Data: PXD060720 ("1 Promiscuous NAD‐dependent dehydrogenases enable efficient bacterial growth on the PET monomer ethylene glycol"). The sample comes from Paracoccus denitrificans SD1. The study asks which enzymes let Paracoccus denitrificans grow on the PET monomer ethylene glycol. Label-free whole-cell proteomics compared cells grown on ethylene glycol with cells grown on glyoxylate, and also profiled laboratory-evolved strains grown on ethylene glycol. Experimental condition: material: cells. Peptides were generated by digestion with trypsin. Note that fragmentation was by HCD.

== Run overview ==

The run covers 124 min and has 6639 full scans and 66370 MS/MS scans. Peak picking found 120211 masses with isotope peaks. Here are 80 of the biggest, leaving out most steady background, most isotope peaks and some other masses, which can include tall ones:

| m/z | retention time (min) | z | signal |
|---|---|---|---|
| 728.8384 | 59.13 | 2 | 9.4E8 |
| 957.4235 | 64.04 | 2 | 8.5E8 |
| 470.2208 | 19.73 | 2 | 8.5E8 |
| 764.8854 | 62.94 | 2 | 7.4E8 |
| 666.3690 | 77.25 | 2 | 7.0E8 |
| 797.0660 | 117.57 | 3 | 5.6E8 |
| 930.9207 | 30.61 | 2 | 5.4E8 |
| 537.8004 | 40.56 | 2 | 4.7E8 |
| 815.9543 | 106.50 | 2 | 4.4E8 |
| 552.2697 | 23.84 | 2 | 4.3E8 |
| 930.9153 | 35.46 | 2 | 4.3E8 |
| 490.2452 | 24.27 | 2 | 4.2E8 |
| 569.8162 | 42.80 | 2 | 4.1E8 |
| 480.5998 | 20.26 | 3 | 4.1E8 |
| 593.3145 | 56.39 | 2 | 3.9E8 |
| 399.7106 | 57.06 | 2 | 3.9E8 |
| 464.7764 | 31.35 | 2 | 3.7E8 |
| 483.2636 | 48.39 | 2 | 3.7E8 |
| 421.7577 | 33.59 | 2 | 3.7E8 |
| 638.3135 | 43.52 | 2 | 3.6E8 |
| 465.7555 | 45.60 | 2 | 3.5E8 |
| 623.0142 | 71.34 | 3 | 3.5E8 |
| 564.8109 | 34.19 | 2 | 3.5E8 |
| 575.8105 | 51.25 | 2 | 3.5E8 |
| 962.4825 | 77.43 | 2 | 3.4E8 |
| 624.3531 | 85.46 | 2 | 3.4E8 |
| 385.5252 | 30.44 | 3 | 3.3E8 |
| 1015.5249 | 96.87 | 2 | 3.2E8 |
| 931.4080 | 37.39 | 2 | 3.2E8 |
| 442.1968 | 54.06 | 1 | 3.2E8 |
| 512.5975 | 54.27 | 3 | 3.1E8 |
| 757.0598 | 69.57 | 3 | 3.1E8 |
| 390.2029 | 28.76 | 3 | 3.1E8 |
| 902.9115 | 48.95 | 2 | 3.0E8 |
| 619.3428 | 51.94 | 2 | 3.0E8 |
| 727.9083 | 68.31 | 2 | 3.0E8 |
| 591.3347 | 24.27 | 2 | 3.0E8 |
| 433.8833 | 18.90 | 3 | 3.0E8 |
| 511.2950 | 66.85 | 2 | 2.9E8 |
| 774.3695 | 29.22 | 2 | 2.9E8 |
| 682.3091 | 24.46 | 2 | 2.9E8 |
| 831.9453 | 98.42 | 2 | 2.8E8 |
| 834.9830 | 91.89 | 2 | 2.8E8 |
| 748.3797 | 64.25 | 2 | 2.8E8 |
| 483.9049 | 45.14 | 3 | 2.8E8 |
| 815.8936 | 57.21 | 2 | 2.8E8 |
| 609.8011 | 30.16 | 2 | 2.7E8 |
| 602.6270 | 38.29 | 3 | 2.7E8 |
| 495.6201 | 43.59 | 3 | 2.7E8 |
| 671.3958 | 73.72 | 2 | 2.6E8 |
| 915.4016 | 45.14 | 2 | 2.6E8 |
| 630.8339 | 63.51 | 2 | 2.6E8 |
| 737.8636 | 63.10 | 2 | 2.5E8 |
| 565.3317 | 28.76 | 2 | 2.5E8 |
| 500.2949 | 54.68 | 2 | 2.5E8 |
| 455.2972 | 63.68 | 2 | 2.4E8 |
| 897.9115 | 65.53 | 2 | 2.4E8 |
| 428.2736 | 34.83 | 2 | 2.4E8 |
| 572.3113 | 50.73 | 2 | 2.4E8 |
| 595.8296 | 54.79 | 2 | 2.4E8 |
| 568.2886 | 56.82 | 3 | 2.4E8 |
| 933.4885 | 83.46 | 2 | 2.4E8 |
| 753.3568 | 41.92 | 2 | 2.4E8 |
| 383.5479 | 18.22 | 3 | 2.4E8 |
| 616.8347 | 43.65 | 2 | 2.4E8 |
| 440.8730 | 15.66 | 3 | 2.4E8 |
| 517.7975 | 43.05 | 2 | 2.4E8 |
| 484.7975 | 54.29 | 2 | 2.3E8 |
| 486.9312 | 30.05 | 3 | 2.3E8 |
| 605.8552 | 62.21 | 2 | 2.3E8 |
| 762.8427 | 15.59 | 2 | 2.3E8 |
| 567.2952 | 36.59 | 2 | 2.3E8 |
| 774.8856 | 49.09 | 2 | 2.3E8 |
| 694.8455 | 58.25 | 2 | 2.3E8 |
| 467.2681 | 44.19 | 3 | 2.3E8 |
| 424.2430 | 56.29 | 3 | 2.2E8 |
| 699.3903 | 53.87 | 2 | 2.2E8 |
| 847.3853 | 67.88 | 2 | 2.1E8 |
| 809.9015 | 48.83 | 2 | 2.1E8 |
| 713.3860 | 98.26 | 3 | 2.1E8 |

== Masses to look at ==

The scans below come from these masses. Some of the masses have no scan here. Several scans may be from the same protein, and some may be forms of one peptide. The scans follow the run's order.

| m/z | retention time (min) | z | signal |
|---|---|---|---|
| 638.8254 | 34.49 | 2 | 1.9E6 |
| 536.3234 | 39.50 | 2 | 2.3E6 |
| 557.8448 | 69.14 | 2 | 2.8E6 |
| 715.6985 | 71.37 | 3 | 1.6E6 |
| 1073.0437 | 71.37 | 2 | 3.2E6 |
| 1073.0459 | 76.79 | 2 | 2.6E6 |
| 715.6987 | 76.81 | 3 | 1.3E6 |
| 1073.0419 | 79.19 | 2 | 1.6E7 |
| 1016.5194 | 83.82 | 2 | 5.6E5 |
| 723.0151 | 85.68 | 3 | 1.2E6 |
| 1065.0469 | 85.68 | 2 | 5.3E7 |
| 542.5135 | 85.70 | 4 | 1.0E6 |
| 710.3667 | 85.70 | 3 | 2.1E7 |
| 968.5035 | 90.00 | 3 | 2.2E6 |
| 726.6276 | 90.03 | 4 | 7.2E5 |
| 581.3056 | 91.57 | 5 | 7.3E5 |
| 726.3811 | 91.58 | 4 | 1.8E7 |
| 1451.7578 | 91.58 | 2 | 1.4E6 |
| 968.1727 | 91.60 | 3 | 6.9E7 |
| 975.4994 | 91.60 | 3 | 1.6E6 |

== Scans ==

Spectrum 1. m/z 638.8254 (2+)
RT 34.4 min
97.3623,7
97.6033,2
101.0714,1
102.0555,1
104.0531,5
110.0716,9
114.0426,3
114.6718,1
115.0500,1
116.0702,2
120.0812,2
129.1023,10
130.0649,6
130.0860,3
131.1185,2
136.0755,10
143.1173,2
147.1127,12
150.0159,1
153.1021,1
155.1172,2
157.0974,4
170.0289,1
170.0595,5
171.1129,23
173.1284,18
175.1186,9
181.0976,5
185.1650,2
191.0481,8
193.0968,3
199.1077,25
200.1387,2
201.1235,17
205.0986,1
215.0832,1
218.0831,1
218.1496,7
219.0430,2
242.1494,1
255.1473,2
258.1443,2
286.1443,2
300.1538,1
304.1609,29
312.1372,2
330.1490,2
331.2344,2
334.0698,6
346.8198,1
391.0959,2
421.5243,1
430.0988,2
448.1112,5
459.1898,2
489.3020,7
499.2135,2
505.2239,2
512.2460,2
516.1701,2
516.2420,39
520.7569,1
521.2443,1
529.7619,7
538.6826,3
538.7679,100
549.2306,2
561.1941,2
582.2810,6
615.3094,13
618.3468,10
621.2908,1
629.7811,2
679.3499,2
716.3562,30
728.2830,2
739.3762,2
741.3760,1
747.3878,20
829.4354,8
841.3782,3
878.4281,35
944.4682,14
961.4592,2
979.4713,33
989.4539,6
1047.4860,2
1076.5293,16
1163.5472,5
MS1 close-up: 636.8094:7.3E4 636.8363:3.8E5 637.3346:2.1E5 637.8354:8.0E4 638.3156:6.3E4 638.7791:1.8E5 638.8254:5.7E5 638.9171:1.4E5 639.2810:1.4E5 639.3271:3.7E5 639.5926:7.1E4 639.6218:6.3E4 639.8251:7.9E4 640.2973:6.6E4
ID: LSPTMEEGTLAK
Confidence: 99%
Also possible: none found
Source protein: Acetyltransferase component of pyruvate dehydrogenase complex (Pden_3890, A1B8W2)
Fragment assignments: 147.1127 = y1 | 218.1496 = y2 | 331.2344 = y3 | 489.3020 = y5 | 618.3468 = y6 | 747.3878 = y7 | 878.4281 = y8 | 979.4713 = y9 | 1076.5293 = y10 | 538.7679 = y10++ | 582.2810 = y11++ | 201.1235 = b2 | 129.1023 = y1-H2O | 130.0860 = y1-NH3 | 200.1387 = y2-H2O | 961.4592 = y9-H2O | 529.7619 = y10-H2O++ | 173.1284 = a2 | 171.1129 = int PT-CO | 181.0976 = int PT-H2O | 199.1077 = int PT | 312.1372 = int PTM-H2O | 330.1490 = int PTM | 459.1898 = int PTME | 102.0555 = immonium E | 104.0531 = immonium M

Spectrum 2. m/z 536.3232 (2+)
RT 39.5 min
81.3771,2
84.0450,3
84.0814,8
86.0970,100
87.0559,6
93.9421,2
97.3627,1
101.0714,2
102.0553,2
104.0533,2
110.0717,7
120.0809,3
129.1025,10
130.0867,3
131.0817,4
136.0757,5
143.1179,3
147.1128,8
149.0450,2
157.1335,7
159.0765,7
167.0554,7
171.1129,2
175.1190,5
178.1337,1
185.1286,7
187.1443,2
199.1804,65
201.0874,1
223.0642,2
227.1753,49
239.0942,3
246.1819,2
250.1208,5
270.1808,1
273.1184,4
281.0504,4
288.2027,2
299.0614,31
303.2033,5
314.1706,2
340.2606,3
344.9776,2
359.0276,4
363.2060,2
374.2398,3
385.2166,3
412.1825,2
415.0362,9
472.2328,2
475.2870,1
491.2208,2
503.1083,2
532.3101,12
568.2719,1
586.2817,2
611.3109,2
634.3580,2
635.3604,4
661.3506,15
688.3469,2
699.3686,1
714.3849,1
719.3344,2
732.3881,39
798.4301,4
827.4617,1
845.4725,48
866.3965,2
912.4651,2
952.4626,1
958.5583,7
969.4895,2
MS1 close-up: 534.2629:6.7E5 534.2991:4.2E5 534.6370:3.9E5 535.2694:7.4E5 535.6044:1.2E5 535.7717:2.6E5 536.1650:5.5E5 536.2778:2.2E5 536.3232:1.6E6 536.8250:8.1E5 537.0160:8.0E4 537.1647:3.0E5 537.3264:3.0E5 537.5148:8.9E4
ID: ILIAEGTAGVK
Confidence: 99%
Also possible: none found
Source protein: Acetyltransferase component of pyruvate dehydrogenase complex (Pden_3890, A1B8W2)
Fragment assignments: 147.1128 = y1 | 246.1819 = y2 | 303.2033 = y3 | 374.2398 = y4 | 475.2870 = y5 | 532.3101 = y6 | 661.3506 = y7 | 732.3881 = y8 | 845.4725 = y9 | 958.5583 = y10 | 227.1753 = b2 | 340.2606 = b3 | 129.1025 = y1-H2O | 130.0867 = y1-NH3 | 714.3849 = y8-H2O | 827.4617 = y9-H2O | 199.1804 = a2 | 131.0817 = int GT-CO | 157.1335 = int IA-CO | 159.0765 = int GT | 185.1286 = int IA | 201.0874 = int AE | 314.1706 = int IAE | 84.0450 = immonium E-H2O | 84.0814 = immonium K-NH3 | 86.0970 = immonium L/I | 102.0553 = immonium E

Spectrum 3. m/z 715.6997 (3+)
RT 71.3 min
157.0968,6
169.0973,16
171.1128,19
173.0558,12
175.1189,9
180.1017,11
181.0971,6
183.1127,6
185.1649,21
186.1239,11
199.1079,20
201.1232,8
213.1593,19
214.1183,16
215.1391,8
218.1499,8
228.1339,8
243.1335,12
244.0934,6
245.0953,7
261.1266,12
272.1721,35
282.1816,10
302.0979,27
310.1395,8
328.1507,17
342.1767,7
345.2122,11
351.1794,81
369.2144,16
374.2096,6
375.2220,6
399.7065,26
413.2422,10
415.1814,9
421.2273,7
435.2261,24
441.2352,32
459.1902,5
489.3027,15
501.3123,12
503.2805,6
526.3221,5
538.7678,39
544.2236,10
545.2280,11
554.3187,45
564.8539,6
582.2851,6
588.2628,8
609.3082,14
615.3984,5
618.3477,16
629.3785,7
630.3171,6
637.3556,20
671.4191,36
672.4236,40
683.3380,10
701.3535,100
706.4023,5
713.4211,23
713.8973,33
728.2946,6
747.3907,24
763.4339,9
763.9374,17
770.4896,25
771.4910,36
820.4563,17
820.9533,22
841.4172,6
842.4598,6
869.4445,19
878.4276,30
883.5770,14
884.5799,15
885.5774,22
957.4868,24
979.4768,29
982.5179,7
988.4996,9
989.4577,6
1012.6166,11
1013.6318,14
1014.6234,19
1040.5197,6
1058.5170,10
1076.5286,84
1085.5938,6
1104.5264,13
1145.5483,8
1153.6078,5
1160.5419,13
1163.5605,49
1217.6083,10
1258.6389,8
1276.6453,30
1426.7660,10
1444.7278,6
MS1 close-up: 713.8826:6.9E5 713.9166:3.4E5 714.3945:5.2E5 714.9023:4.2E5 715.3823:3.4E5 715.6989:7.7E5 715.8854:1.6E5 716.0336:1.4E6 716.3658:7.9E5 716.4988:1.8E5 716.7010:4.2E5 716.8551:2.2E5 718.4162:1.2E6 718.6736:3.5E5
Against scan 1, this peptide measures about 868.44 Da heavier. The peaks in common include that scan's y5, y6, y7, y8, y9, y10, y10++ and y11++.
ID: PTEILM(ox)PALSPTMEEGTLAK
Confidence: 99%
Also possible: none found
Source protein: Acetyltransferase component of pyruvate dehydrogenase complex (Pden_3890, A1B8W2)
Fragment assignments: 218.1499 = y2 | 489.3027 = y5 | 618.3477 = y6 | 747.3907 = y7 | 878.4276 = y8 | 979.4768 = y9 | 1076.5286 = y10 | 538.7678 = y10++ | 1163.5605 = y11 | 582.2851 = y11++ | 1276.6453 = y12 | 1444.7278 = y14 | 199.1079 = b2 | 328.1507 = b3 | 441.2352 = b4 | 554.3187 = b5 | 701.3535 = b6 | 869.4445 = b8 | 201.1232 = y2-NH3 | 1058.5170 = y10-H2O | 1145.5483 = y11-H2O | 1258.6389 = y12-H2O | 630.3171 = y12-NH3++ | 181.0971 = b2-H2O | 310.1395 = b3-H2O | 637.3556 = b6-CH4SO | 683.3380 = b6-H2O | 171.1128 = a2 | 413.2422 = a4 | 526.3221 = a5 | 282.1816 = int PAL | 369.2144 = int PALS | 374.2096 = int ILM(ox) | 459.1902 = int PTME

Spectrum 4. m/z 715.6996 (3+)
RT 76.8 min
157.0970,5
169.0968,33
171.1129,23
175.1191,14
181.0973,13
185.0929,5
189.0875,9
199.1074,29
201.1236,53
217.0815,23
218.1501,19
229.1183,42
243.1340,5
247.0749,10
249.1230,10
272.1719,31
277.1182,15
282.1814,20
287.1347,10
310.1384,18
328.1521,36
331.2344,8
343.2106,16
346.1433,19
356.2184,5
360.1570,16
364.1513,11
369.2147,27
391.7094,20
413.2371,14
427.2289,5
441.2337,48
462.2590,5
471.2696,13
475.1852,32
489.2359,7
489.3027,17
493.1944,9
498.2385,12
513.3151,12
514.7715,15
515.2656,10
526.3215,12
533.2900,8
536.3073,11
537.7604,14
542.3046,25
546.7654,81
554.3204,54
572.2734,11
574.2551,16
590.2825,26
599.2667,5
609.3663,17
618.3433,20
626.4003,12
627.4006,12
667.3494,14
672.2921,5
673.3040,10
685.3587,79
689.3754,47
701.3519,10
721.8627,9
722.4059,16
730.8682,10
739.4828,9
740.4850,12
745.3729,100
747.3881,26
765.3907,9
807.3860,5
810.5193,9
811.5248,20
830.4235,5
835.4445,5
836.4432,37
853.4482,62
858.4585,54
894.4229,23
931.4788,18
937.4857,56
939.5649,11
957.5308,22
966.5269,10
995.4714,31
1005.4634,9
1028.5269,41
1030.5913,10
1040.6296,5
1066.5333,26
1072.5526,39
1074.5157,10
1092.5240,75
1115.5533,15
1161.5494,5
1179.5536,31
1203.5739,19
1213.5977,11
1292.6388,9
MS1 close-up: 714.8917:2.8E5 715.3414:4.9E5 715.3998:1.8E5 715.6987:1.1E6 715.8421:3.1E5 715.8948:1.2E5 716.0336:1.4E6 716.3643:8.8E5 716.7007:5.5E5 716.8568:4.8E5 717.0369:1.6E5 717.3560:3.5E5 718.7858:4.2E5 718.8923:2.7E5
Same precursor as scan 3, but 5 min later. A modification may sit on another residue here, which would move the fragments between the two sites. Recurring here: that scan's b2, b3, b4, b5, y2, y5, y6 and y7.
ID: PTEILMPALSPTM(ox)EEGTLAK
Confidence: 99%
Also possible: none found
Source protein: Acetyltransferase component of pyruvate dehydrogenase complex (Pden_3890, A1B8W2)
Fragment assignments: 218.1501 = y2 | 331.2344 = y3 | 489.3027 = y5 | 618.3433 = y6 | 747.3881 = y7 | 894.4229 = y8 | 995.4714 = y9 | 498.2385 = y9++ | 1092.5240 = y10 | 546.7654 = y10++ | 1179.5536 = y11 | 590.2825 = y11++ | 1292.6388 = y12 | 730.8682 = y14++ | 199.1074 = b2 | 328.1521 = b3 | 441.2337 = b4 | 554.3204 = b5 | 685.3587 = b6 | 853.4482 = b8 | 966.5269 = b9 | 201.1236 = y2-NH3 | 830.4235 = y8-CH4SO | 931.4788 = y9-CH4SO | 489.2359 = y9-H2O++ | 1028.5269 = y10-CH4SO | 1074.5157 = y10-H2O | 537.7604 = y10-H2O++ | 1115.5533 = y11-CH4SO | 1161.5494 = y11-H2O | 721.8627 = y14-H2O++ | 181.0973 = b2-H2O | 310.1384 = b3-H2O | 536.3073 = b5-H2O | 667.3494 = b6-H2O | 835.4445 = b8-H2O | 171.1129 = a2 | 413.2371 = a4 | 526.3215 = a5 | 157.0970 = int SP-CO | 169.0968 = int PA | 185.0929 = int SP | 243.1340 = int EI | 282.1814 = int PAL | 346.1433 = int PTM(ox) | 356.2184 = int EIL | 369.2147 = int PALS
Probable co-eluting peptide: DLMDVLPDASIDK (2+), giving 229.1183 = b2 | 360.1570 = b3 | 462.2590 = y4 | 475.1852 = b4 | 533.2900 = y5 | 574.2551 = b5 | 745.3729 = y7 | 858.4585 = y8 | 957.5308 = y9 | 1072.5526 = y10

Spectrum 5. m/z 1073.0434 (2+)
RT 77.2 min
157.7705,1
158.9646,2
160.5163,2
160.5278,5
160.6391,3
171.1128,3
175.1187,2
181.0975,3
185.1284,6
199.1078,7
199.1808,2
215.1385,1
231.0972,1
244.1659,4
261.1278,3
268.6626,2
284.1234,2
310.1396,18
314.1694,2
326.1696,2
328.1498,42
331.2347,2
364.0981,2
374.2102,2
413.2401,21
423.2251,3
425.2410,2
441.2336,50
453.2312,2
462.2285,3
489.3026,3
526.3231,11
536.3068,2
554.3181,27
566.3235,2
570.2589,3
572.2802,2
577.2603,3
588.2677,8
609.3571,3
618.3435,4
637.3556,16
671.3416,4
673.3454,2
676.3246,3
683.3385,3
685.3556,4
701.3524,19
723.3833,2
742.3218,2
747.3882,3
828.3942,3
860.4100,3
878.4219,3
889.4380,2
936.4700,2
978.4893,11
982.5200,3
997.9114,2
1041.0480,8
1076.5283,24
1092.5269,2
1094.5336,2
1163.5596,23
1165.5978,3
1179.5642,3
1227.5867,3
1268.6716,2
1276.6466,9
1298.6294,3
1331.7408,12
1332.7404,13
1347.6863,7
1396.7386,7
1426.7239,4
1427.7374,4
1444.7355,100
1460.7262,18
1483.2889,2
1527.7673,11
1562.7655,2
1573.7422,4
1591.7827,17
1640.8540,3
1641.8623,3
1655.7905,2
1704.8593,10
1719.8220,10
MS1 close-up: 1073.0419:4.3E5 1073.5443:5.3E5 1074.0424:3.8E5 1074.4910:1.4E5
The same neutral mass as scan 4, in a different charge state and at about the same time. A modification may sit on another residue here, which would move the fragments between the two sites. Recurring here: that scan's b2, b3, b4, b5, y3, y5, y6 and y7.
ID: PTEILM(ox)PALSPTMEEGTLAK
Confidence: 99%
Also possible: none found
Source protein: Acetyltransferase component of pyruvate dehydrogenase complex (Pden_3890, A1B8W2)
Fragment assignments: 331.2347 = y3 | 489.3026 = y5 | 618.3435 = y6 | 747.3882 = y7 | 878.4219 = y8 | 1076.5283 = y10 | 1163.5596 = y11 | 1276.6466 = y12 | 1347.6863 = y13 | 1444.7355 = y14 | 1591.7827 = y15 | 1704.8593 = y16 | 199.1078 = b2 | 328.1498 = b3 | 441.2336 = b4 | 554.3181 = b5 | 701.3524 = b6 | 982.5200 = b9 | 860.4100 = y8-H2O | 1426.7239 = y14-H2O | 1527.7673 = y15-CH4SO | 1640.8540 = y16-CH4SO | 181.0975 = b2-H2O | 310.1396 = b3-H2O | 423.2251 = b4-H2O | 536.3068 = b5-H2O | 637.3556 = b6-CH4SO | 683.3385 = b6-H2O | 171.1128 = a2 | 413.2401 = a4 | 526.3231 = a5 | 1041.0480 = prec-CH4SO++ | 185.1284 = int AL | 215.1385 = int TL | 231.0972 = int TE | 261.1278 = int LM(ox) | 374.2102 = int ILM(ox) | 1427.7374 = y14-H2O isotope | 1641.8623 = y16-CH4SO isotope

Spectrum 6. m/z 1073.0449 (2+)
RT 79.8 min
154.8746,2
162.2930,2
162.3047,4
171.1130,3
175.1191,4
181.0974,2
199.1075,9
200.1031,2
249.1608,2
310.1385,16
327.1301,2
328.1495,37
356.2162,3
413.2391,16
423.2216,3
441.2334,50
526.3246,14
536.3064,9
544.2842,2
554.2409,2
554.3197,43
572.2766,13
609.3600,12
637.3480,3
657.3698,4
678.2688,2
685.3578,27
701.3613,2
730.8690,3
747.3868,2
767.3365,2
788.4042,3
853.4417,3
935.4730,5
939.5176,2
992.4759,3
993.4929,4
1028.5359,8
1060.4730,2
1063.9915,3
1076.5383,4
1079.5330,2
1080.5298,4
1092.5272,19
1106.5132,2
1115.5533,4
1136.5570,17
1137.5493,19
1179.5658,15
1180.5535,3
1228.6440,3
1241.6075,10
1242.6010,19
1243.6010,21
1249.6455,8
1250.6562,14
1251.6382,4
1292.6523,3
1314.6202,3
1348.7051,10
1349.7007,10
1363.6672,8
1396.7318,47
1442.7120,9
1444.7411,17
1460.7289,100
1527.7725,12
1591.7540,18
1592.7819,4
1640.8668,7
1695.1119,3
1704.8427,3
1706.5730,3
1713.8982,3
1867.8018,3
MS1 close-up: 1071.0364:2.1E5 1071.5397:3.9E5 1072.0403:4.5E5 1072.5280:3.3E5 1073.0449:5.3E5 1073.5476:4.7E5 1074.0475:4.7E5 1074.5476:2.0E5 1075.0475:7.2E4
The same neutral mass as scan 4, in a different charge state, but 3 min later. Recurring here: scan 4's b5, b6, b8, y7, y10, y11, y12 and y14++.
ID: PTEILMPALSPTM(ox)EEGTLAK
Confidence: 99%
Also possible: none found
Source protein: Acetyltransferase component of pyruvate dehydrogenase complex (Pden_3890, A1B8W2)
Fragment assignments: 747.3868 = y7 | 1092.5272 = y10 | 1179.5658 = y11 | 1292.6523 = y12 | 1363.6672 = y13 | 1460.7289 = y14 | 730.8690 = y14++ | 1591.7540 = y15 | 1704.8427 = y16 | 199.1075 = b2 | 328.1495 = b3 | 441.2334 = b4 | 554.3197 = b5 | 685.3578 = b6 | 853.4417 = b8 | 1527.7725 = b14 | 1115.5533 = y11-CH4SO | 1228.6440 = y12-CH4SO | 1396.7318 = y14-CH4SO | 1442.7120 = y14-H2O | 181.0974 = b2-H2O | 310.1385 = b3-H2O | 423.2216 = b4-H2O | 536.3064 = b5-H2O | 1592.7819 = b15-CH4SO | 171.1130 = a2 | 413.2391 = a4 | 526.3246 = a5 | 356.2162 = int EIL

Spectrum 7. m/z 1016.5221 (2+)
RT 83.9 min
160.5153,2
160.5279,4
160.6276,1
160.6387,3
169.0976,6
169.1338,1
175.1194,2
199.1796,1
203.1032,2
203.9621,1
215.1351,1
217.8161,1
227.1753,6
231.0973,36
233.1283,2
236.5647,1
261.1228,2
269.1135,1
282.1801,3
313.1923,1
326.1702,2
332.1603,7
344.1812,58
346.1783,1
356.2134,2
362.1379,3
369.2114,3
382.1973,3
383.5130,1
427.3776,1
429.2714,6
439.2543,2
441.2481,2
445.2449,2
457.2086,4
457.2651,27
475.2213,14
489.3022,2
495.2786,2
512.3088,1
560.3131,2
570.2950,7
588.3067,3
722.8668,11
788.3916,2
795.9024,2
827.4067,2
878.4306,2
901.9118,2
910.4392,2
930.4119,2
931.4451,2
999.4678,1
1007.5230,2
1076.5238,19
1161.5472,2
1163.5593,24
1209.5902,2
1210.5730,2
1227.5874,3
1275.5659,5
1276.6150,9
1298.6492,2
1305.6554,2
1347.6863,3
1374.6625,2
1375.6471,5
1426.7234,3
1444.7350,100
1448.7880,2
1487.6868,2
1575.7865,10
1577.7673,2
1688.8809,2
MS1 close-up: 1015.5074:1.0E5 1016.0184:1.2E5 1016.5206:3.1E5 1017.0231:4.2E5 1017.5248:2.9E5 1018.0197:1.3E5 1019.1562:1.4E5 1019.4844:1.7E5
Against scan 1, this peptide measures about 755.39 Da heavier. Recurring here: scan 1's y5, y8 and y10.
ID: TEILMPALSPTMEEGTLAK
Confidence: 99%
Also possible: none found
Source protein: Acetyltransferase component of pyruvate dehydrogenase complex (Pden_3890, A1B8W2)
Fragment assignments: 489.3022 = y5 | 878.4306 = y8 | 1076.5238 = y10 | 1163.5593 = y11 | 1347.6863 = y13 | 1444.7350 = y14 | 722.8668 = y14++ | 1575.7865 = y15 | 788.3916 = y15++ | 231.0973 = b2 | 344.1812 = b3 | 457.2651 = b4 | 588.3067 = b5 | 1426.7234 = y14-H2O | 326.1702 = b3-H2O | 439.2543 = b4-H2O | 570.2950 = b5-H2O | 203.1032 = a2 | 429.2714 = a4 | 560.3131 = a5 | 1007.5230 = prec-H2O++ | 169.0976 = int PA | 199.1796 = int IL-CO | 227.1753 = int IL | 282.1801 = int PAL | 362.1379 = int TME | 369.2114 = int PALS

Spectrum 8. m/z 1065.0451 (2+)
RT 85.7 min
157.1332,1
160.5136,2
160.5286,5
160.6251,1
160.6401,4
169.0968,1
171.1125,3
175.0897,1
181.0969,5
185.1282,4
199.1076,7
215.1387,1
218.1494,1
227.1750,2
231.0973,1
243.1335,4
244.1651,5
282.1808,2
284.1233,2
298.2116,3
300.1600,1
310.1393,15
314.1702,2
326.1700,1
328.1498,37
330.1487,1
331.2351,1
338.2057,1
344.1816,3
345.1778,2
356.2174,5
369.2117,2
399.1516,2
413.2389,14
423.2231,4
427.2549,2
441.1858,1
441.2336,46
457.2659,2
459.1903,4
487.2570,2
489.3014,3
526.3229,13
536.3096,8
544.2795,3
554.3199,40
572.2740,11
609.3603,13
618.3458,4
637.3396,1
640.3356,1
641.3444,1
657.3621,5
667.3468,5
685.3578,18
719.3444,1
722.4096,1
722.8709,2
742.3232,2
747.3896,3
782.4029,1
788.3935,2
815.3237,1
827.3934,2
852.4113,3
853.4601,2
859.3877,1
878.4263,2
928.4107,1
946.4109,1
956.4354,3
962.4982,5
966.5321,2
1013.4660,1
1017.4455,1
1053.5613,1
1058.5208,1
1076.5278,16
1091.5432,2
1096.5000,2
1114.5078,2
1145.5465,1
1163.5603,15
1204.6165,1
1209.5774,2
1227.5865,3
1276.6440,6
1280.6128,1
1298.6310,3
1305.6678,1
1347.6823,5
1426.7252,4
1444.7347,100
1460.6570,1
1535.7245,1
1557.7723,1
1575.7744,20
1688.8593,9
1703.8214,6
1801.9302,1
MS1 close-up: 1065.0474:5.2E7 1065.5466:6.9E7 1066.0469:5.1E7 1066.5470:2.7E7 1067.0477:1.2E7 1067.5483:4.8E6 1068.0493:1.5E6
Relative to scan 5, this peptide measures about 16.00 Da lighter. The peaks in common include that scan's y6, y7, y8, y10, y11, y12, y13 and y14. Shifted by that mass: that scan's b6 to 685.3578, b9 to 966.5321, y15 to 1575.7744, y16 to 1688.8593.
ID: PTEILMPALSPTMEEGTLAK
Confidence: 99%
Also possible: none found
Source protein: Acetyltransferase component of pyruvate dehydrogenase complex (Pden_3890, A1B8W2)
Fragment assignments: 218.1494 = y2 | 331.2351 = y3 | 489.3014 = y5 | 618.3458 = y6 | 747.3896 = y7 | 878.4263 = y8 | 1076.5278 = y10 | 1163.5603 = y11 | 1276.6440 = y12 | 1347.6823 = y13 | 1444.7347 = y14 | 722.8709 = y14++ | 1575.7744 = y15 | 788.3935 = y15++ | 1688.8593 = y16 | 1801.9302 = y17 | 199.1076 = b2 | 328.1498 = b3 | 441.2336 = b4 | 554.3199 = b5 | 685.3578 = b6 | 966.5321 = b9 | 1053.5613 = b10 | 1058.5208 = y10-H2O | 1145.5465 = y11-H2O | 1426.7252 = y14-H2O | 1557.7723 = y15-H2O | 181.0969 = b2-H2O | 310.1393 = b3-H2O | 423.2231 = b4-H2O | 536.3096 = b5-H2O | 667.3468 = b6-H2O | 171.1125 = a2 | 413.2389 = a4 | 526.3229 = a5 | 657.3621 = a6 | 157.1332 = int AL-CO | 169.0968 = int PA | 185.1282 = int AL | 215.1387 = int TL | 227.1750 = int IL | 231.0973 = int TE | 243.1335 = int EI | 282.1808 = int PAL | 326.1700 = int TEI-H2O | 330.1487 = int PTM | 338.2057 = int EIL-H2O | 344.1816 = int TEI | 356.2174 = int EIL | 369.2117 = int PALS | 457.2659 = int TEIL | 459.1903 = int PTME | 487.2570 = int EILM

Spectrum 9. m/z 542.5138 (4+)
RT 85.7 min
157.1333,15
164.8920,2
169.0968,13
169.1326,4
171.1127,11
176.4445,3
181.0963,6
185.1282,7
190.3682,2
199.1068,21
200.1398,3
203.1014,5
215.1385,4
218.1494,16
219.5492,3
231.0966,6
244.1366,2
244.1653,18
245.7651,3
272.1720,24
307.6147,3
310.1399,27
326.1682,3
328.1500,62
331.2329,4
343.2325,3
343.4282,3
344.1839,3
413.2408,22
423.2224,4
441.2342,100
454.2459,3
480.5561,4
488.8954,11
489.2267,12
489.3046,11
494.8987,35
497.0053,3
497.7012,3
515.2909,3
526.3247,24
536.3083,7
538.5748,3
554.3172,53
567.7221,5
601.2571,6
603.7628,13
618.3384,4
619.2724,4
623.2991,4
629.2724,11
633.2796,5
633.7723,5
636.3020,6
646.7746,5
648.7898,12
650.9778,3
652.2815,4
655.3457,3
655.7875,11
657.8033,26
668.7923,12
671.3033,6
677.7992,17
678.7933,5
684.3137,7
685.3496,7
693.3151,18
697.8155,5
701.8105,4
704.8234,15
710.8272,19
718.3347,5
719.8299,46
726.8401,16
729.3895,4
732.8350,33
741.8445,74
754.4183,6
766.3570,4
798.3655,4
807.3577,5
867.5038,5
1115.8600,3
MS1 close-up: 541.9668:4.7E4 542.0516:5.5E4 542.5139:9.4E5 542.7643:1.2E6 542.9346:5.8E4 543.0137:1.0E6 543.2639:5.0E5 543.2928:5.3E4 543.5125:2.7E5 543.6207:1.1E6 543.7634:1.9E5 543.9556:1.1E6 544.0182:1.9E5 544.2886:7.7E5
Relative to scan 8, the neutral mass is about 37.95 Da heavier. Recurring here: scan 8's b3, b4, b5, b6, y2, y3, y5 and y6. Moved by the same mass, divided by the ion's charge: scan 8's y14++ to 741.8445, y15++ to 807.3577.
ID: PTEILMPALSPTMEEGTLAK + a calcium ion in place of two protons (+37.947 Da) (site open)
Confidence: 90%
Also possible: none found
Source protein: Acetyltransferase component of pyruvate dehydrogenase complex (Pden_3890, A1B8W2)
Fragment assignments: 218.1494 = y2 | 331.2329 = y3 | 489.3046 = y5 | 618.3384 = y6 | 601.2571 = y11++ | 657.8033 = y12++ | 693.3151 = y13++ | 741.8445 = y14++ | 807.3577 = y15++ | 199.1068 = b2 | 328.1500 = b3 | 441.2342 = b4 | 554.3172 = b5 | 685.3496 = b6 | 200.1398 = y2-H2O | 648.7898 = y12-H2O++ | 684.3137 = y13-H2O++ | 732.8350 = y14-H2O++ | 798.3655 = y15-H2O++ | 181.0963 = b2-H2O | 310.1399 = b3-H2O | 423.2224 = b4-H2O | 536.3083 = b5-H2O | 171.1127 = a2 | 413.2408 = a4 | 526.3247 = a5 | 157.1333 = int AL-CO | 169.0968 = int PA | 185.1282 = int AL | 203.1014 = int TE-CO | 215.1385 = int TL | 231.0966 = int TE

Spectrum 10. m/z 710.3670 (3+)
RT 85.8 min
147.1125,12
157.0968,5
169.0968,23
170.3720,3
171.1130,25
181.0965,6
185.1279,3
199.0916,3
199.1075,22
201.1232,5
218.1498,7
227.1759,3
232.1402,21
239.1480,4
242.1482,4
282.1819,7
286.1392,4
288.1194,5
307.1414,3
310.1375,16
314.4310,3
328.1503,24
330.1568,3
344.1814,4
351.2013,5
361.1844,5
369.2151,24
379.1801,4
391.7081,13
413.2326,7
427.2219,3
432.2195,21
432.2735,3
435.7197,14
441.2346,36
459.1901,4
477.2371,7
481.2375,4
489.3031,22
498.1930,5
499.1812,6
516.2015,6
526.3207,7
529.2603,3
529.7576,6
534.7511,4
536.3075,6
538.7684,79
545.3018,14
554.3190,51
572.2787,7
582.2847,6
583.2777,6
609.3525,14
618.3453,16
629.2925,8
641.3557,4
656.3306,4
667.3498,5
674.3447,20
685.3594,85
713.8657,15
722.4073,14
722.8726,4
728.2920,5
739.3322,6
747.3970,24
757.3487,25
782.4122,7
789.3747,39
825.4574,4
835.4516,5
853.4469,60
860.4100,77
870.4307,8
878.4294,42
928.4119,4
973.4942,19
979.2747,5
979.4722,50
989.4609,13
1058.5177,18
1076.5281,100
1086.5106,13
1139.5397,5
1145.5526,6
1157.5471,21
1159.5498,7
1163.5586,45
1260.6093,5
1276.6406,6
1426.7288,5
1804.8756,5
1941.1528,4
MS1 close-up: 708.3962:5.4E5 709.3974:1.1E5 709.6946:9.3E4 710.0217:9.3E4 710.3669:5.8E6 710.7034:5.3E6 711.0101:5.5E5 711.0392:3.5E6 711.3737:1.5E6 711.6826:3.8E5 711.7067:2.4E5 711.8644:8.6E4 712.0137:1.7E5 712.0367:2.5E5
Same neutral mass as scan 8, in a different charge state and at about the same time. The peaks in common include scan 8's y2, y5, y6, y8, y10, y11, y12 and y14++.
ID: PTEILMPALSPTMEEGTLAK
Confidence: 99%
Also possible: none found
Source protein: Acetyltransferase component of pyruvate dehydrogenase complex (Pden_3890, A1B8W2)
Fragment assignments: 147.1125 = y1 | 218.1498 = y2 | 489.3031 = y5 | 618.3453 = y6 | 878.4294 = y8 | 979.4722 = y9 | 1076.5281 = y10 | 538.7684 = y10++ | 1163.5586 = y11 | 582.2847 = y11++ | 1276.6406 = y12 | 674.3447 = y13++ | 722.8726 = y14++ | 199.1075 = b2 | 328.1503 = b3 | 441.2346 = b4 | 554.3190 = b5 | 685.3594 = b6 | 782.4122 = b7 | 853.4469 = b8 | 201.1232 = y2-NH3 | 860.4100 = y8-H2O | 481.2375 = y9-H2O++ | 1058.5177 = y10-H2O | 529.7576 = y10-H2O++ | 1145.5526 = y11-H2O | 1426.7288 = y14-H2O | 713.8657 = y14-H2O++ | 181.0965 = b2-H2O | 310.1375 = b3-H2O | 536.3075 = b5-H2O | 667.3498 = b6-H2O | 171.1130 = a2 | 526.3207 = a5 | 825.4574 = a8 | 169.0968 = int PA | 185.1279 = int AL | 227.1759 = int IL | 282.1819 = int PAL | 286.1392 = int SPT | 288.1194 = int EGT | 344.1814 = int TEI | 369.2151 = int PALS | 459.1901 = int PTME
Probable co-eluting peptide: QGSGGEIQLTDAIADEIAEGR (3+), giving 232.1402 = y2 | 361.1844 = y3 | 432.2195 = y4 | 516.2015 = b6 | 545.3018 = y5 | 629.2925 = b7 | 757.3487 = b8 | 789.3747 = y7 | 870.4307 = b9 | 973.4942 = y9 | 1086.5106 = b11 | 1157.5471 = b12 | 1260.6093 = y12

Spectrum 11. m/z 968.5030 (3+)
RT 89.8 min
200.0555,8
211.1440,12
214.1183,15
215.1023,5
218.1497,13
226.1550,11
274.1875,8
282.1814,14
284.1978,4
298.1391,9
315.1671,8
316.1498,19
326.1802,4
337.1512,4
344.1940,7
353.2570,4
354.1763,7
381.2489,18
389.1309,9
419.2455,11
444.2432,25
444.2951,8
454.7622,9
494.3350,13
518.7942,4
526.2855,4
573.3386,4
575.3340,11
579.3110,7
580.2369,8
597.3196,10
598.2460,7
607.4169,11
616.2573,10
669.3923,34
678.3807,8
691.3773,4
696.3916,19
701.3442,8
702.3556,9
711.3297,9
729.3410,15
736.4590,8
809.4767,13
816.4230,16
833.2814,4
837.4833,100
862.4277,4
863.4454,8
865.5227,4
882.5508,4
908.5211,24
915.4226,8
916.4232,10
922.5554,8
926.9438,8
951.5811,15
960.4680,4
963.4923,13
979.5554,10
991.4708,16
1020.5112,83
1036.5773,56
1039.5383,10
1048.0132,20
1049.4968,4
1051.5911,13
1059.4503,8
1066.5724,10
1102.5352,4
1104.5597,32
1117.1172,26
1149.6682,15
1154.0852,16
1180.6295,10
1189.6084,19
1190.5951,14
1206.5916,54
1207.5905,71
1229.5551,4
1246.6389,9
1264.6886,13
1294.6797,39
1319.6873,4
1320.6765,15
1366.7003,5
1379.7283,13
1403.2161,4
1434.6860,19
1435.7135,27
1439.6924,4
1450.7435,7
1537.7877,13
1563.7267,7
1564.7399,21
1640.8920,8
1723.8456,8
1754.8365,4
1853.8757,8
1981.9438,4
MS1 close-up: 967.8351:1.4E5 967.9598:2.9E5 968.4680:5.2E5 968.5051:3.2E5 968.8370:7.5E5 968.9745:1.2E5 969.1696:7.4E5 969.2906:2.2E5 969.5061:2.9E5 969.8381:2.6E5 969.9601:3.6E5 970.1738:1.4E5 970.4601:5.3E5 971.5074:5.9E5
ID: VN(deam)TPIAVLLEEGESADDIGAAPAPKPEAK
Confidence: 95%
Also possible: none found
Source protein: Acetyltransferase component of pyruvate dehydrogenase complex (Pden_3890, A1B8W2)
Fragment assignments: 218.1497 = y2 | 444.2432 = y4 | 669.3923 = y6 | 837.4833 = y8 | 419.2455 = y8++ | 908.5211 = y9 | 454.7622 = y9++ | 979.5554 = y10 | 1036.5773 = y11 | 518.7942 = y11++ | 1149.6682 = y12 | 575.3340 = y12++ | 1264.6886 = y13 | 1379.7283 = y14 | 1450.7435 = y15 | 1537.7877 = y16 | 1723.8456 = y18 | 862.4277 = y18++ | 926.9438 = y19++ | 1981.9438 = y20 | 991.4708 = y20++ | 1048.0132 = y21++ | 1104.5597 = y22++ | 1154.0852 = y23++ | 1189.6084 = y24++ | 1294.6797 = y26++ | 215.1023 = b2 | 316.1498 = b3 | 526.2855 = b5 | 597.3196 = b6 | 696.3916 = b7 | 809.4767 = b8 | 922.5554 = b9 | 1051.5911 = b10 | 1180.6295 = b11 | 1366.7003 = b13 | 1754.8365 = b17 | 298.1391 = b3-H2O | 579.3110 = b6-H2O | 678.3807 = b7-H2O | 1435.7135 = b14-H2O | 211.1440 = int PI | 226.1550 = int PK | 282.1814 = int PIA | 284.1978 = int IAV | 381.2489 = int PIAV | 389.1309 = int SADD | 494.3350 = int PIAVL | 607.4169 = int PIAVLL

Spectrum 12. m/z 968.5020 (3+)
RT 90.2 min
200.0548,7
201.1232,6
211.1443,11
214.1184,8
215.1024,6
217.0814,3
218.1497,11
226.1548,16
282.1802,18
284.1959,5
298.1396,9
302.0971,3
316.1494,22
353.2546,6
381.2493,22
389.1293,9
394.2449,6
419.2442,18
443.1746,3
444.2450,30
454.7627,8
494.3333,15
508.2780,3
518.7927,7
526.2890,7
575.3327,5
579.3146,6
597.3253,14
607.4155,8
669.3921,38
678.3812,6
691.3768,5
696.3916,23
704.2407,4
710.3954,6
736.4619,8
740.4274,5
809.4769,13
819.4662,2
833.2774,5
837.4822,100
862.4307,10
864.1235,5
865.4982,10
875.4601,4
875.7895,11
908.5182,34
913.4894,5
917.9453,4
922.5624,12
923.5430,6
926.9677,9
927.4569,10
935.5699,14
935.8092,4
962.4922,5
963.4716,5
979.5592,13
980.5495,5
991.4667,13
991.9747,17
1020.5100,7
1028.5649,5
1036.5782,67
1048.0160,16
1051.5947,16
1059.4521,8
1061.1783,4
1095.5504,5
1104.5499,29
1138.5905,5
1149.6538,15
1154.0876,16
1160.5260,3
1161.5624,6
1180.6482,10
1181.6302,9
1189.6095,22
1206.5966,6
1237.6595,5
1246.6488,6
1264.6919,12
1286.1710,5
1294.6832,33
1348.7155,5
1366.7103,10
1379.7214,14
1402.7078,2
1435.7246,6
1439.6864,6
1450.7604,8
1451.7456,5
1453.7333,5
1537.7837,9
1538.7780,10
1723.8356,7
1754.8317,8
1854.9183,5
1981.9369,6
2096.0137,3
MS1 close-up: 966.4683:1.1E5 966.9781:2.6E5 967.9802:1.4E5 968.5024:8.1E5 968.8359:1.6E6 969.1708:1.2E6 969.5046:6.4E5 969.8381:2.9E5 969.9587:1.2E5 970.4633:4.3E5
Same precursor as scan 11 and at about the same time. Recurring here: that scan's y18++, y20, y20++, y21++, y22++, y23++, y24++ and y26++.
ID: VN(deam)TPIAVLLEEGESADDIGAAPAPKPEAK
Confidence: 95%
Also possible: none found
Source protein: Acetyltransferase component of pyruvate dehydrogenase complex (Pden_3890, A1B8W2)
Fragment assignments: 218.1497 = y2 | 444.2450 = y4 | 669.3921 = y6 | 740.4274 = y7 | 837.4822 = y8 | 419.2442 = y8++ | 908.5182 = y9 | 454.7627 = y9++ | 979.5592 = y10 | 1036.5782 = y11 | 518.7927 = y11++ | 1149.6538 = y12 | 575.3327 = y12++ | 1264.6919 = y13 | 1379.7214 = y14 | 1450.7604 = y15 | 1537.7837 = y16 | 1723.8356 = y18 | 862.4307 = y18++ | 1981.9369 = y20 | 991.4667 = y20++ | 1048.0160 = y21++ | 1104.5499 = y22++ | 1154.0876 = y23++ | 1189.6095 = y24++ | 1294.6832 = y26++ | 1402.7078 = y28++ | 215.1024 = b2 | 316.1494 = b3 | 526.2890 = b5 | 597.3253 = b6 | 696.3916 = b7 | 809.4769 = b8 | 922.5624 = b9 | 1051.5947 = b10 | 1180.6482 = b11 | 1237.6595 = b12 | 1366.7103 = b13 | 1453.7333 = b14 | 1754.8317 = b17 | 201.1232 = y2-NH3 | 819.4662 = y8-H2O | 917.9453 = y19-H2O++ | 1095.5504 = y22-H2O++ | 1286.1710 = y26-NH3++ | 298.1396 = b3-H2O | 508.2780 = b5-H2O | 579.3146 = b6-H2O | 678.3812 = b7-H2O | 1348.7155 = b13-H2O | 1435.7246 = b14-H2O | 962.4922 = prec-H2O+++ | 211.1443 = int PI | 217.0814 = int N(deam)T | 226.1548 = int PK | 282.1802 = int PIA | 284.1959 = int IAV | 302.0971 = int ADD | 381.2493 = int PIAV | 389.1293 = int SADD | 394.2449 = int PAPK | 494.3333 = int PIAVL | 607.4155 = int PIAVLL | 991.9747 = y20++ isotope | 1538.7780 = y16 isotope

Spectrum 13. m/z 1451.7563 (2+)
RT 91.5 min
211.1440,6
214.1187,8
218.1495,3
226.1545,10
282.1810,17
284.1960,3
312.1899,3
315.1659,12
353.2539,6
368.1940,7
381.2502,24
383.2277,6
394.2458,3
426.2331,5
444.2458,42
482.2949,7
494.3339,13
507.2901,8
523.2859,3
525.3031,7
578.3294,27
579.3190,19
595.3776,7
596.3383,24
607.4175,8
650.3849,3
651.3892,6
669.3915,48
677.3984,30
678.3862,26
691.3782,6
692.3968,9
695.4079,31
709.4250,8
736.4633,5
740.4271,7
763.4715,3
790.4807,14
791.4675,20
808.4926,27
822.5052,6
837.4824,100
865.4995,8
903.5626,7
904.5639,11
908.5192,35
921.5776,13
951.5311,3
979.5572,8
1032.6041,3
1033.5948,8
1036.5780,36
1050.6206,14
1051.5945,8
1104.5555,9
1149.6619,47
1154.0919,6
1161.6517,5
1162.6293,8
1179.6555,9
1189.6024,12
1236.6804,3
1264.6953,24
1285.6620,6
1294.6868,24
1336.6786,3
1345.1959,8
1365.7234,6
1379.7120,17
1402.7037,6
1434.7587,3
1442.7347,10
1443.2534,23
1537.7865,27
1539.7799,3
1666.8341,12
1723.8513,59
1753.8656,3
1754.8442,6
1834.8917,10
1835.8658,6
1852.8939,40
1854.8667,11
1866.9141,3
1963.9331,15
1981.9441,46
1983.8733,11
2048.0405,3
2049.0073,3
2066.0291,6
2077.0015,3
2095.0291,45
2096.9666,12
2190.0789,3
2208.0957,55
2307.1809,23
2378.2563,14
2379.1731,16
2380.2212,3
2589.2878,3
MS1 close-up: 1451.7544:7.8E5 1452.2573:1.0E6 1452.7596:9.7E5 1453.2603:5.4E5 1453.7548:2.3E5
Relative to scan 12, this peptide measures about 0.99 Da lighter. Shared peaks include scan 12's y14, y16, y18, y20, y22++, y23++, y24++ and y26++. Shifted by that mass: scan 12's b2 to 214.1187, b3 to 315.1659, b5 to 525.3031, b6 to 596.3383, b7 to 695.4079.
ID: VNTPIAVLLEEGESADDIGAAPAPKPEAK
Confidence: 99%
Also possible: none found
Source protein: Acetyltransferase component of pyruvate dehydrogenase complex (Pden_3890, A1B8W2)
Fragment assignments: 218.1495 = y2 | 444.2458 = y4 | 669.3915 = y6 | 740.4271 = y7 | 837.4824 = y8 | 908.5192 = y9 | 979.5572 = y10 | 1036.5780 = y11 | 1149.6619 = y12 | 1264.6953 = y13 | 1379.7120 = y14 | 1537.7865 = y16 | 1666.8341 = y17 | 1723.8513 = y18 | 1852.8939 = y19 | 1981.9441 = y20 | 2095.0291 = y21 | 2208.0957 = y22 | 1104.5555 = y22++ | 2307.1809 = y23 | 1154.0919 = y23++ | 1189.6024 = y24++ | 1294.6868 = y26++ | 1345.1959 = y27++ | 214.1187 = b2 | 315.1659 = b3 | 525.3031 = b5 | 596.3383 = b6 | 695.4079 = b7 | 808.4926 = b8 | 921.5776 = b9 | 1050.6206 = b10 | 1179.6555 = b11 | 1236.6804 = b12 | 1365.7234 = b13 | 1753.8656 = b17 | 1866.9141 = b18 | 2066.0291 = b21 | 426.2331 = y4-H2O | 651.3892 = y6-H2O | 1834.8917 = y19-H2O | 1835.8658 = y19-NH3 | 1963.9331 = y20-H2O | 2077.0015 = y21-H2O | 2190.0789 = y22-H2O | 1285.6620 = y26-H2O++ | 1336.6786 = y27-NH3++ | 507.2901 = b5-H2O | 578.3294 = b6-H2O | 579.3190 = b6-NH3 | 677.3984 = b7-H2O | 678.3862 = b7-NH3 | 790.4807 = b8-H2O | 791.4675 = b8-NH3 | 903.5626 = b9-H2O | 1032.6041 = b10-H2O | 1033.5948 = b10-NH3 | 1161.6517 = b11-H2O | 1162.6293 = b11-NH3 | 1434.7587 = b14-H2O | 2048.0405 = b21-H2O | 2049.0073 = b21-NH3 | 1442.7347 = prec-H2O++ | 1443.2534 = prec-NH3++ | 211.1440 = int PI | 226.1545 = int PK | 282.1810 = int PIA | 284.1960 = int IAV | 312.1899 = int TPI | 381.2502 = int PIAV | 383.2277 = int TPIA | 394.2458 = int PAPK | 494.3339 = int PIAVL | 523.2859 = int PKPEA | 607.4175 = int PIAVLL

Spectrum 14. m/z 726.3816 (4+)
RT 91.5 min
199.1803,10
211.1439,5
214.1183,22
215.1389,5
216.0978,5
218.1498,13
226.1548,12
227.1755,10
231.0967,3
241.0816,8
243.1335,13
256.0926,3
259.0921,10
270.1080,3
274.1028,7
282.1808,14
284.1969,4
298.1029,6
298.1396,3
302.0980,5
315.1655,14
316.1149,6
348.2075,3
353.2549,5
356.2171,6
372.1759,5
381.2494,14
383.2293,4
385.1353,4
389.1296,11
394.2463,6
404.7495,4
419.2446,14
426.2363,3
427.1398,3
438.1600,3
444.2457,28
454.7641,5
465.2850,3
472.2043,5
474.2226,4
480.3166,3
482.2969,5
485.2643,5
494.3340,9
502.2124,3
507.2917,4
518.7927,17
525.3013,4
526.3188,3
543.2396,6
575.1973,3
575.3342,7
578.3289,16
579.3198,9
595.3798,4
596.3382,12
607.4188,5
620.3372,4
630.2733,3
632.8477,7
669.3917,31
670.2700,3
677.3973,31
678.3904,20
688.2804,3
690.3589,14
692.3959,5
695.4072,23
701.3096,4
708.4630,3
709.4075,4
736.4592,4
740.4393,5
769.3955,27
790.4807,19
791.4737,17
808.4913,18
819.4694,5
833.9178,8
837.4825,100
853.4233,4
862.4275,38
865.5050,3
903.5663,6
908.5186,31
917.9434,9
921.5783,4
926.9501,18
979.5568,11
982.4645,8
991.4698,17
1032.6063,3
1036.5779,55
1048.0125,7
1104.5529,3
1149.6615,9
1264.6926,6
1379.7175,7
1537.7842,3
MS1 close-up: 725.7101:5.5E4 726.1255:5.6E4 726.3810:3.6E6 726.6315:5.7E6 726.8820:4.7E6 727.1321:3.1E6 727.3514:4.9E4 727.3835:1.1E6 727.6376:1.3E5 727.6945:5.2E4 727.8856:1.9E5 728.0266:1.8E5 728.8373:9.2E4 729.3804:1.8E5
The same neutral mass as scan 13, at another charge and at about the same time. Shared peaks include scan 13's y9, y10, y11, y12, y13, y14, y16 and y22++.
ID: VNTPIAVLLEEGESADDIGAAPAPKPEAK
Confidence: 99%
Also possible: none found
Source protein: Acetyltransferase component of pyruvate dehydrogenase complex (Pden_3890, A1B8W2)
Fragment assignments: 218.1498 = y2 | 444.2457 = y4 | 669.3917 = y6 | 837.4825 = y8 | 419.2446 = y8++ | 908.5186 = y9 | 454.7641 = y9++ | 979.5568 = y10 | 1036.5779 = y11 | 518.7927 = y11++ | 1149.6615 = y12 | 575.3342 = y12++ | 1264.6926 = y13 | 632.8477 = y13++ | 1379.7175 = y14 | 690.3589 = y14++ | 1537.7842 = y16 | 769.3955 = y16++ | 833.9178 = y17++ | 862.4275 = y18++ | 926.9501 = y19++ | 991.4698 = y20++ | 1048.0125 = y21++ | 1104.5529 = y22++ | 214.1183 = b2 | 315.1655 = b3 | 525.3013 = b5 | 596.3382 = b6 | 695.4072 = b7 | 808.4913 = b8 | 921.5783 = b9 | 426.2363 = y4-H2O | 819.4694 = y8-H2O | 853.4233 = y18-H2O++ | 917.9434 = y19-H2O++ | 982.4645 = y20-H2O++ | 298.1396 = b3-NH3 | 507.2917 = b5-H2O | 578.3289 = b6-H2O | 677.3973 = b7-H2O | 790.4807 = b8-H2O | 903.5663 = b9-H2O | 1032.6063 = b10-H2O | 199.1803 = int LL-CO | 211.1439 = int PI | 215.1389 = int LE-CO | 216.0978 = int NT | 226.1548 = int PK | 227.1755 = int LL | 231.0967 = int EE-CO | 241.0816 = int EE-H2O | 243.1335 = int LE | 256.0926 = int GES-H2O | 259.0921 = int EE | 274.1028 = int GES | 282.1808 = int PIA | 284.1969 = int IAV | 298.1029 = int EEG-H2O | 302.0980 = int ADD | 316.1149 = int EEG | 356.2171 = int LLE | 372.1759 = int LEE | 381.2494 = int PIAV | 383.2293 = int TPIA | 389.1296 = int SADD | 394.2463 = int PAPK | 494.3340 = int PIAVL | 607.4188 = int PIAVLL | 620.3372 = int PAPKPE

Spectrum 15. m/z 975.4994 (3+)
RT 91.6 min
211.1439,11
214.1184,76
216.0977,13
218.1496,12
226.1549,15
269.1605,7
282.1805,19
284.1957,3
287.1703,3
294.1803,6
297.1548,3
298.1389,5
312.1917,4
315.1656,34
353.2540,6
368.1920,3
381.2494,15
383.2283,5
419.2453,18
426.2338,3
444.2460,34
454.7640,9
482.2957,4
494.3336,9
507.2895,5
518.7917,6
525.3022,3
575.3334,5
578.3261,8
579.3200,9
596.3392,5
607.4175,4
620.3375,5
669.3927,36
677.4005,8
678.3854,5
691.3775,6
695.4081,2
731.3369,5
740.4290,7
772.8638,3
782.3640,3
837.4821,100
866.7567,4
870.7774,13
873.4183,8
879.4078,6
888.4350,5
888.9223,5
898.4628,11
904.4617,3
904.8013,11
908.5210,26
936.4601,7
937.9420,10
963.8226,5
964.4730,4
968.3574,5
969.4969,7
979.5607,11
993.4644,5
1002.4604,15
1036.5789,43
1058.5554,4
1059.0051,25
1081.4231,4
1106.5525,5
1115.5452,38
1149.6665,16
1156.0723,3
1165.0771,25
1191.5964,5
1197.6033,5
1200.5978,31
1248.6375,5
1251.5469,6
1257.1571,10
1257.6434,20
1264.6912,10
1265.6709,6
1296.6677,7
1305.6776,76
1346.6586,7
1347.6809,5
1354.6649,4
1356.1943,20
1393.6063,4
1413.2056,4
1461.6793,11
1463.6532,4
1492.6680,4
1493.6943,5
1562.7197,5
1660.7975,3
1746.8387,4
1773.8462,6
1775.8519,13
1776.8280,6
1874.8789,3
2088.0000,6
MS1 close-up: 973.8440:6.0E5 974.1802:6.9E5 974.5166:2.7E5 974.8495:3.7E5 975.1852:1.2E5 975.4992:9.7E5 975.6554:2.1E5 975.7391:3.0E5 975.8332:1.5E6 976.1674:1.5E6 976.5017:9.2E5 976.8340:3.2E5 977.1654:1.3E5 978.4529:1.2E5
Against scan 13, the neutral mass is about 21.98 Da heavier. Shared peaks include that scan's y6, y7, y8, y9, y10, y11, y12 and y13. Moved by the same mass, divided by the ion's charge: scan 13's b21 to 2088.0000, y19 to 1874.8789, y22++ to 1115.5452, y23++ to 1165.0771, y24++ to 1200.5978.
ID: VNTPIAVLLEEGESADDIGAAPAPKPEAK + a sodium ion in place of a proton (+21.982 Da) (site open)
Confidence: 90%
Also possible: none found
Source protein: Acetyltransferase component of pyruvate dehydrogenase complex (Pden_3890, A1B8W2)
Fragment assignments: 218.1496 = y2 | 444.2460 = y4 | 669.3927 = y6 | 740.4290 = y7 | 837.4821 = y8 | 419.2453 = y8++ | 908.5210 = y9 | 454.7640 = y9++ | 979.5607 = y10 | 1036.5789 = y11 | 518.7917 = y11++ | 1149.6665 = y12 | 575.3334 = y12++ | 1264.6912 = y13 | 873.4183 = y18++ | 1874.8789 = y19 | 937.9420 = y19++ | 1002.4604 = y20++ | 1059.0051 = y21++ | 1115.5452 = y22++ | 1165.0771 = y23++ | 1200.5978 = y24++ | 1305.6776 = y26++ | 870.7774 = y26+++ | 1356.1943 = y27++ | 904.4617 = y27+++ | 1413.2056 = y28++ | 214.1184 = b2 | 315.1656 = b3 | 525.3022 = b5 | 596.3392 = b6 | 695.4081 = b7 | 1660.7975 = b16 | 2088.0000 = b21 | 426.2338 = y4-H2O | 993.4644 = y20-H2O++ | 1106.5525 = y22-H2O++ | 1156.0723 = y23-H2O++ | 1191.5964 = y24-H2O++ | 1248.6375 = y25-NH3++ | 1296.6677 = y26-H2O++ | 1347.6809 = y27-NH3++ | 297.1548 = b3-H2O | 298.1389 = b3-NH3 | 507.2895 = b5-H2O | 578.3261 = b6-H2O | 579.3200 = b6-NH3 | 677.4005 = b7-H2O | 678.3854 = b7-NH3 | 287.1703 = a3 | 969.4969 = prec-H2O+++ | 211.1439 = int PI | 216.0977 = int NT | 226.1549 = int PK | 282.1805 = int PIA | 284.1957 = int IAV | 294.1803 = int TPI-H2O | 312.1917 = int TPI | 381.2494 = int PIAV | 383.2283 = int TPIA | 494.3336 = int PIAVL | 607.4175 = int PIAVLL | 620.3375 = int PAPKPE

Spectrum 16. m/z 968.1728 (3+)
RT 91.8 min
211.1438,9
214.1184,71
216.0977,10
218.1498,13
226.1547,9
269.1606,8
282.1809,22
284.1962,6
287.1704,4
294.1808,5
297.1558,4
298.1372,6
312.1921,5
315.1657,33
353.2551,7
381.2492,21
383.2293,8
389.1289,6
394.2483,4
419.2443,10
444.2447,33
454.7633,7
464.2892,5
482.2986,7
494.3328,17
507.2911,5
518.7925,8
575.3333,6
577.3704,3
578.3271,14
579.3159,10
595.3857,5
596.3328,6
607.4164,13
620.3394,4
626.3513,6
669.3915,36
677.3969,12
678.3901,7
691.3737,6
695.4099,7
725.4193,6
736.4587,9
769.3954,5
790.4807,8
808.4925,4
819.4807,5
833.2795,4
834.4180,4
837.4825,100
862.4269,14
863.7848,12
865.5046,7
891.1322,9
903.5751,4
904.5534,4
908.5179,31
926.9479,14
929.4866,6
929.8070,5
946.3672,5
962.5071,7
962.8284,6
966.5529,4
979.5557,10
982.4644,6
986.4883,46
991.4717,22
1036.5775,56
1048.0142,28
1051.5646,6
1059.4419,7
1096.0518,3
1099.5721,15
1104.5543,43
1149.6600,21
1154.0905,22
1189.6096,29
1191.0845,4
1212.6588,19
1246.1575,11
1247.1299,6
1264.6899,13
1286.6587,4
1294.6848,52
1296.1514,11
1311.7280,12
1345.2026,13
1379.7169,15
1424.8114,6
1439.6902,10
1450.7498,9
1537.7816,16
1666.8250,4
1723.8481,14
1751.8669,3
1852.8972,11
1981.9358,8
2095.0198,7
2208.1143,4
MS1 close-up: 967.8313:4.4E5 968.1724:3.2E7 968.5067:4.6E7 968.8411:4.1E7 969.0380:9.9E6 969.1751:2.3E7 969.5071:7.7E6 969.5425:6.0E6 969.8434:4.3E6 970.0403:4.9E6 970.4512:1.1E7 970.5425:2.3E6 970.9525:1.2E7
The same neutral mass as scan 14, in a different charge state and at about the same time. Shared peaks include that scan's y14, y16, y16++, y18++, y19++, y20++, y21++ and y22++.
ID: VNTPIAVLLEEGESADDIGAAPAPKPEAK
Confidence: 99%
Also possible: none found
Source protein: Acetyltransferase component of pyruvate dehydrogenase complex (Pden_3890, A1B8W2)
Fragment assignments: 218.1498 = y2 | 444.2447 = y4 | 669.3915 = y6 | 837.4825 = y8 | 419.2443 = y8++ | 908.5179 = y9 | 454.7633 = y9++ | 979.5557 = y10 | 1036.5775 = y11 | 518.7925 = y11++ | 1149.6600 = y12 | 575.3333 = y12++ | 1264.6899 = y13 | 1379.7169 = y14 | 1450.7498 = y15 | 1537.7816 = y16 | 769.3954 = y16++ | 1666.8250 = y17 | 1723.8481 = y18 | 862.4269 = y18++ | 1852.8972 = y19 | 926.9479 = y19++ | 1981.9358 = y20 | 991.4717 = y20++ | 2095.0198 = y21 | 1048.0142 = y21++ | 2208.1143 = y22 | 1104.5543 = y22++ | 1154.0905 = y23++ | 1189.6096 = y24++ | 1246.1575 = y25++ | 1294.6848 = y26++ | 1345.2026 = y27++ | 214.1184 = b2 | 315.1657 = b3 | 695.4099 = b7 | 808.4925 = b8 | 982.4644 = y20-H2O++ | 297.1558 = b3-H2O | 298.1372 = b3-NH3 | 507.2911 = b5-H2O | 578.3271 = b6-H2O | 579.3159 = b6-NH3 | 677.3969 = b7-H2O | 790.4807 = b8-H2O | 904.5534 = b9-NH3 | 287.1704 = a3 | 211.1438 = int PI | 216.0977 = int NT | 226.1547 = int PK | 282.1809 = int PIA | 284.1962 = int IAV | 294.1808 = int TPI-H2O | 312.1921 = int TPI | 381.2492 = int PIAV | 383.2293 = int TPIA | 389.1289 = int SADD | 494.3328 = int PIAVL | 607.4164 = int PIAVLL | 620.3394 = int PAPKPE

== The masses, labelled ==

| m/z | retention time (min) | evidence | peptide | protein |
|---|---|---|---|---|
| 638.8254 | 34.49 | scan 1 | LSPTMEEGTLAK | Acetyltransferase component of pyruvate dehydrogenase complex (A1B8W2) |
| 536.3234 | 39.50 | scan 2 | ILIAEGTAGVK | Acetyltransferase component of pyruvate dehydrogenase complex (A1B8W2) |
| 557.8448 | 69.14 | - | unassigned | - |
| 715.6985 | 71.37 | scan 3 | PTEILM(ox)PALSPTMEEGTLAK | Acetyltransferase component of pyruvate dehydrogenase complex (A1B8W2) |
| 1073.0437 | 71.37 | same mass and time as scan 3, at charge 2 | PTEILM(ox)PALSPTMEEGTLAK | Acetyltransferase component of pyruvate dehydrogenase complex (A1B8W2) |
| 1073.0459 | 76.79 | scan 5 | PTEILM(ox)PALSPTMEEGTLAK | Acetyltransferase component of pyruvate dehydrogenase complex (A1B8W2) |
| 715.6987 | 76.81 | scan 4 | PTEILMPALSPTM(ox)EEGTLAK | Acetyltransferase component of pyruvate dehydrogenase complex (A1B8W2) |
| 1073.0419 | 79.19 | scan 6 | PTEILMPALSPTM(ox)EEGTLAK | Acetyltransferase component of pyruvate dehydrogenase complex (A1B8W2) |
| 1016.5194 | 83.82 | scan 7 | TEILMPALSPTMEEGTLAK | Acetyltransferase component of pyruvate dehydrogenase complex (A1B8W2) |
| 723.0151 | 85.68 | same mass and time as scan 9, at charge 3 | PTEILMPALSPTMEEGTLAK + a calcium ion in place of two protons (+37.947 Da) (site open) | Acetyltransferase component of pyruvate dehydrogenase complex (A1B8W2) |
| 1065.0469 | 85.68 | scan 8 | PTEILMPALSPTMEEGTLAK | Acetyltransferase component of pyruvate dehydrogenase complex (A1B8W2) |
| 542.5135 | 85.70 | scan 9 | PTEILMPALSPTMEEGTLAK with a calcium ion in place of two protons (+37.947 Da); the site is not settled | Acetyltransferase component of pyruvate dehydrogenase complex (A1B8W2) |
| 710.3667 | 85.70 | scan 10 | PTEILMPALSPTMEEGTLAK | Acetyltransferase component of pyruvate dehydrogenase complex (A1B8W2) |
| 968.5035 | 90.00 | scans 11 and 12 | VN(deam)TPIAVLLEEGESADDIGAAPAPKPEAK | Acetyltransferase component of pyruvate dehydrogenase complex (A1B8W2) |
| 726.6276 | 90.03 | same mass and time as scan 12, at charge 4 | VN(deam)TPIAVLLEEGESADDIGAAPAPKPEAK | Acetyltransferase component of pyruvate dehydrogenase complex (A1B8W2) |
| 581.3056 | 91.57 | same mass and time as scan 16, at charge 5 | VNTPIAVLLEEGESADDIGAAPAPKPEAK | Acetyltransferase component of pyruvate dehydrogenase complex (A1B8W2) |
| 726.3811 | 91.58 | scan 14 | VNTPIAVLLEEGESADDIGAAPAPKPEAK | Acetyltransferase component of pyruvate dehydrogenase complex (A1B8W2) |
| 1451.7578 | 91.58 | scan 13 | VNTPIAVLLEEGESADDIGAAPAPKPEAK | Acetyltransferase component of pyruvate dehydrogenase complex (A1B8W2) |
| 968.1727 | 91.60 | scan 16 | VNTPIAVLLEEGESADDIGAAPAPKPEAK | Acetyltransferase component of pyruvate dehydrogenase complex (A1B8W2) |
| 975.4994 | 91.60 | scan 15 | VNTPIAVLLEEGESADDIGAAPAPKPEAK and a sodium ion in place of a proton (+21.982 Da), position not fixed by the fragments | Acetyltransferase component of pyruvate dehydrogenase complex (A1B8W2) |

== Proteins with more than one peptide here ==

- Scans 1, 2, 3, 4, 5, 6, 7, 8, 9, 10, 11, 12, 13, 14, 15 and 16: 5 peptides of Acetyltransferase component of pyruvate dehydrogenase complex (Pden_3890, A1B8W2). These scans cover residues 2-21 and 59-98 of its 434 residues.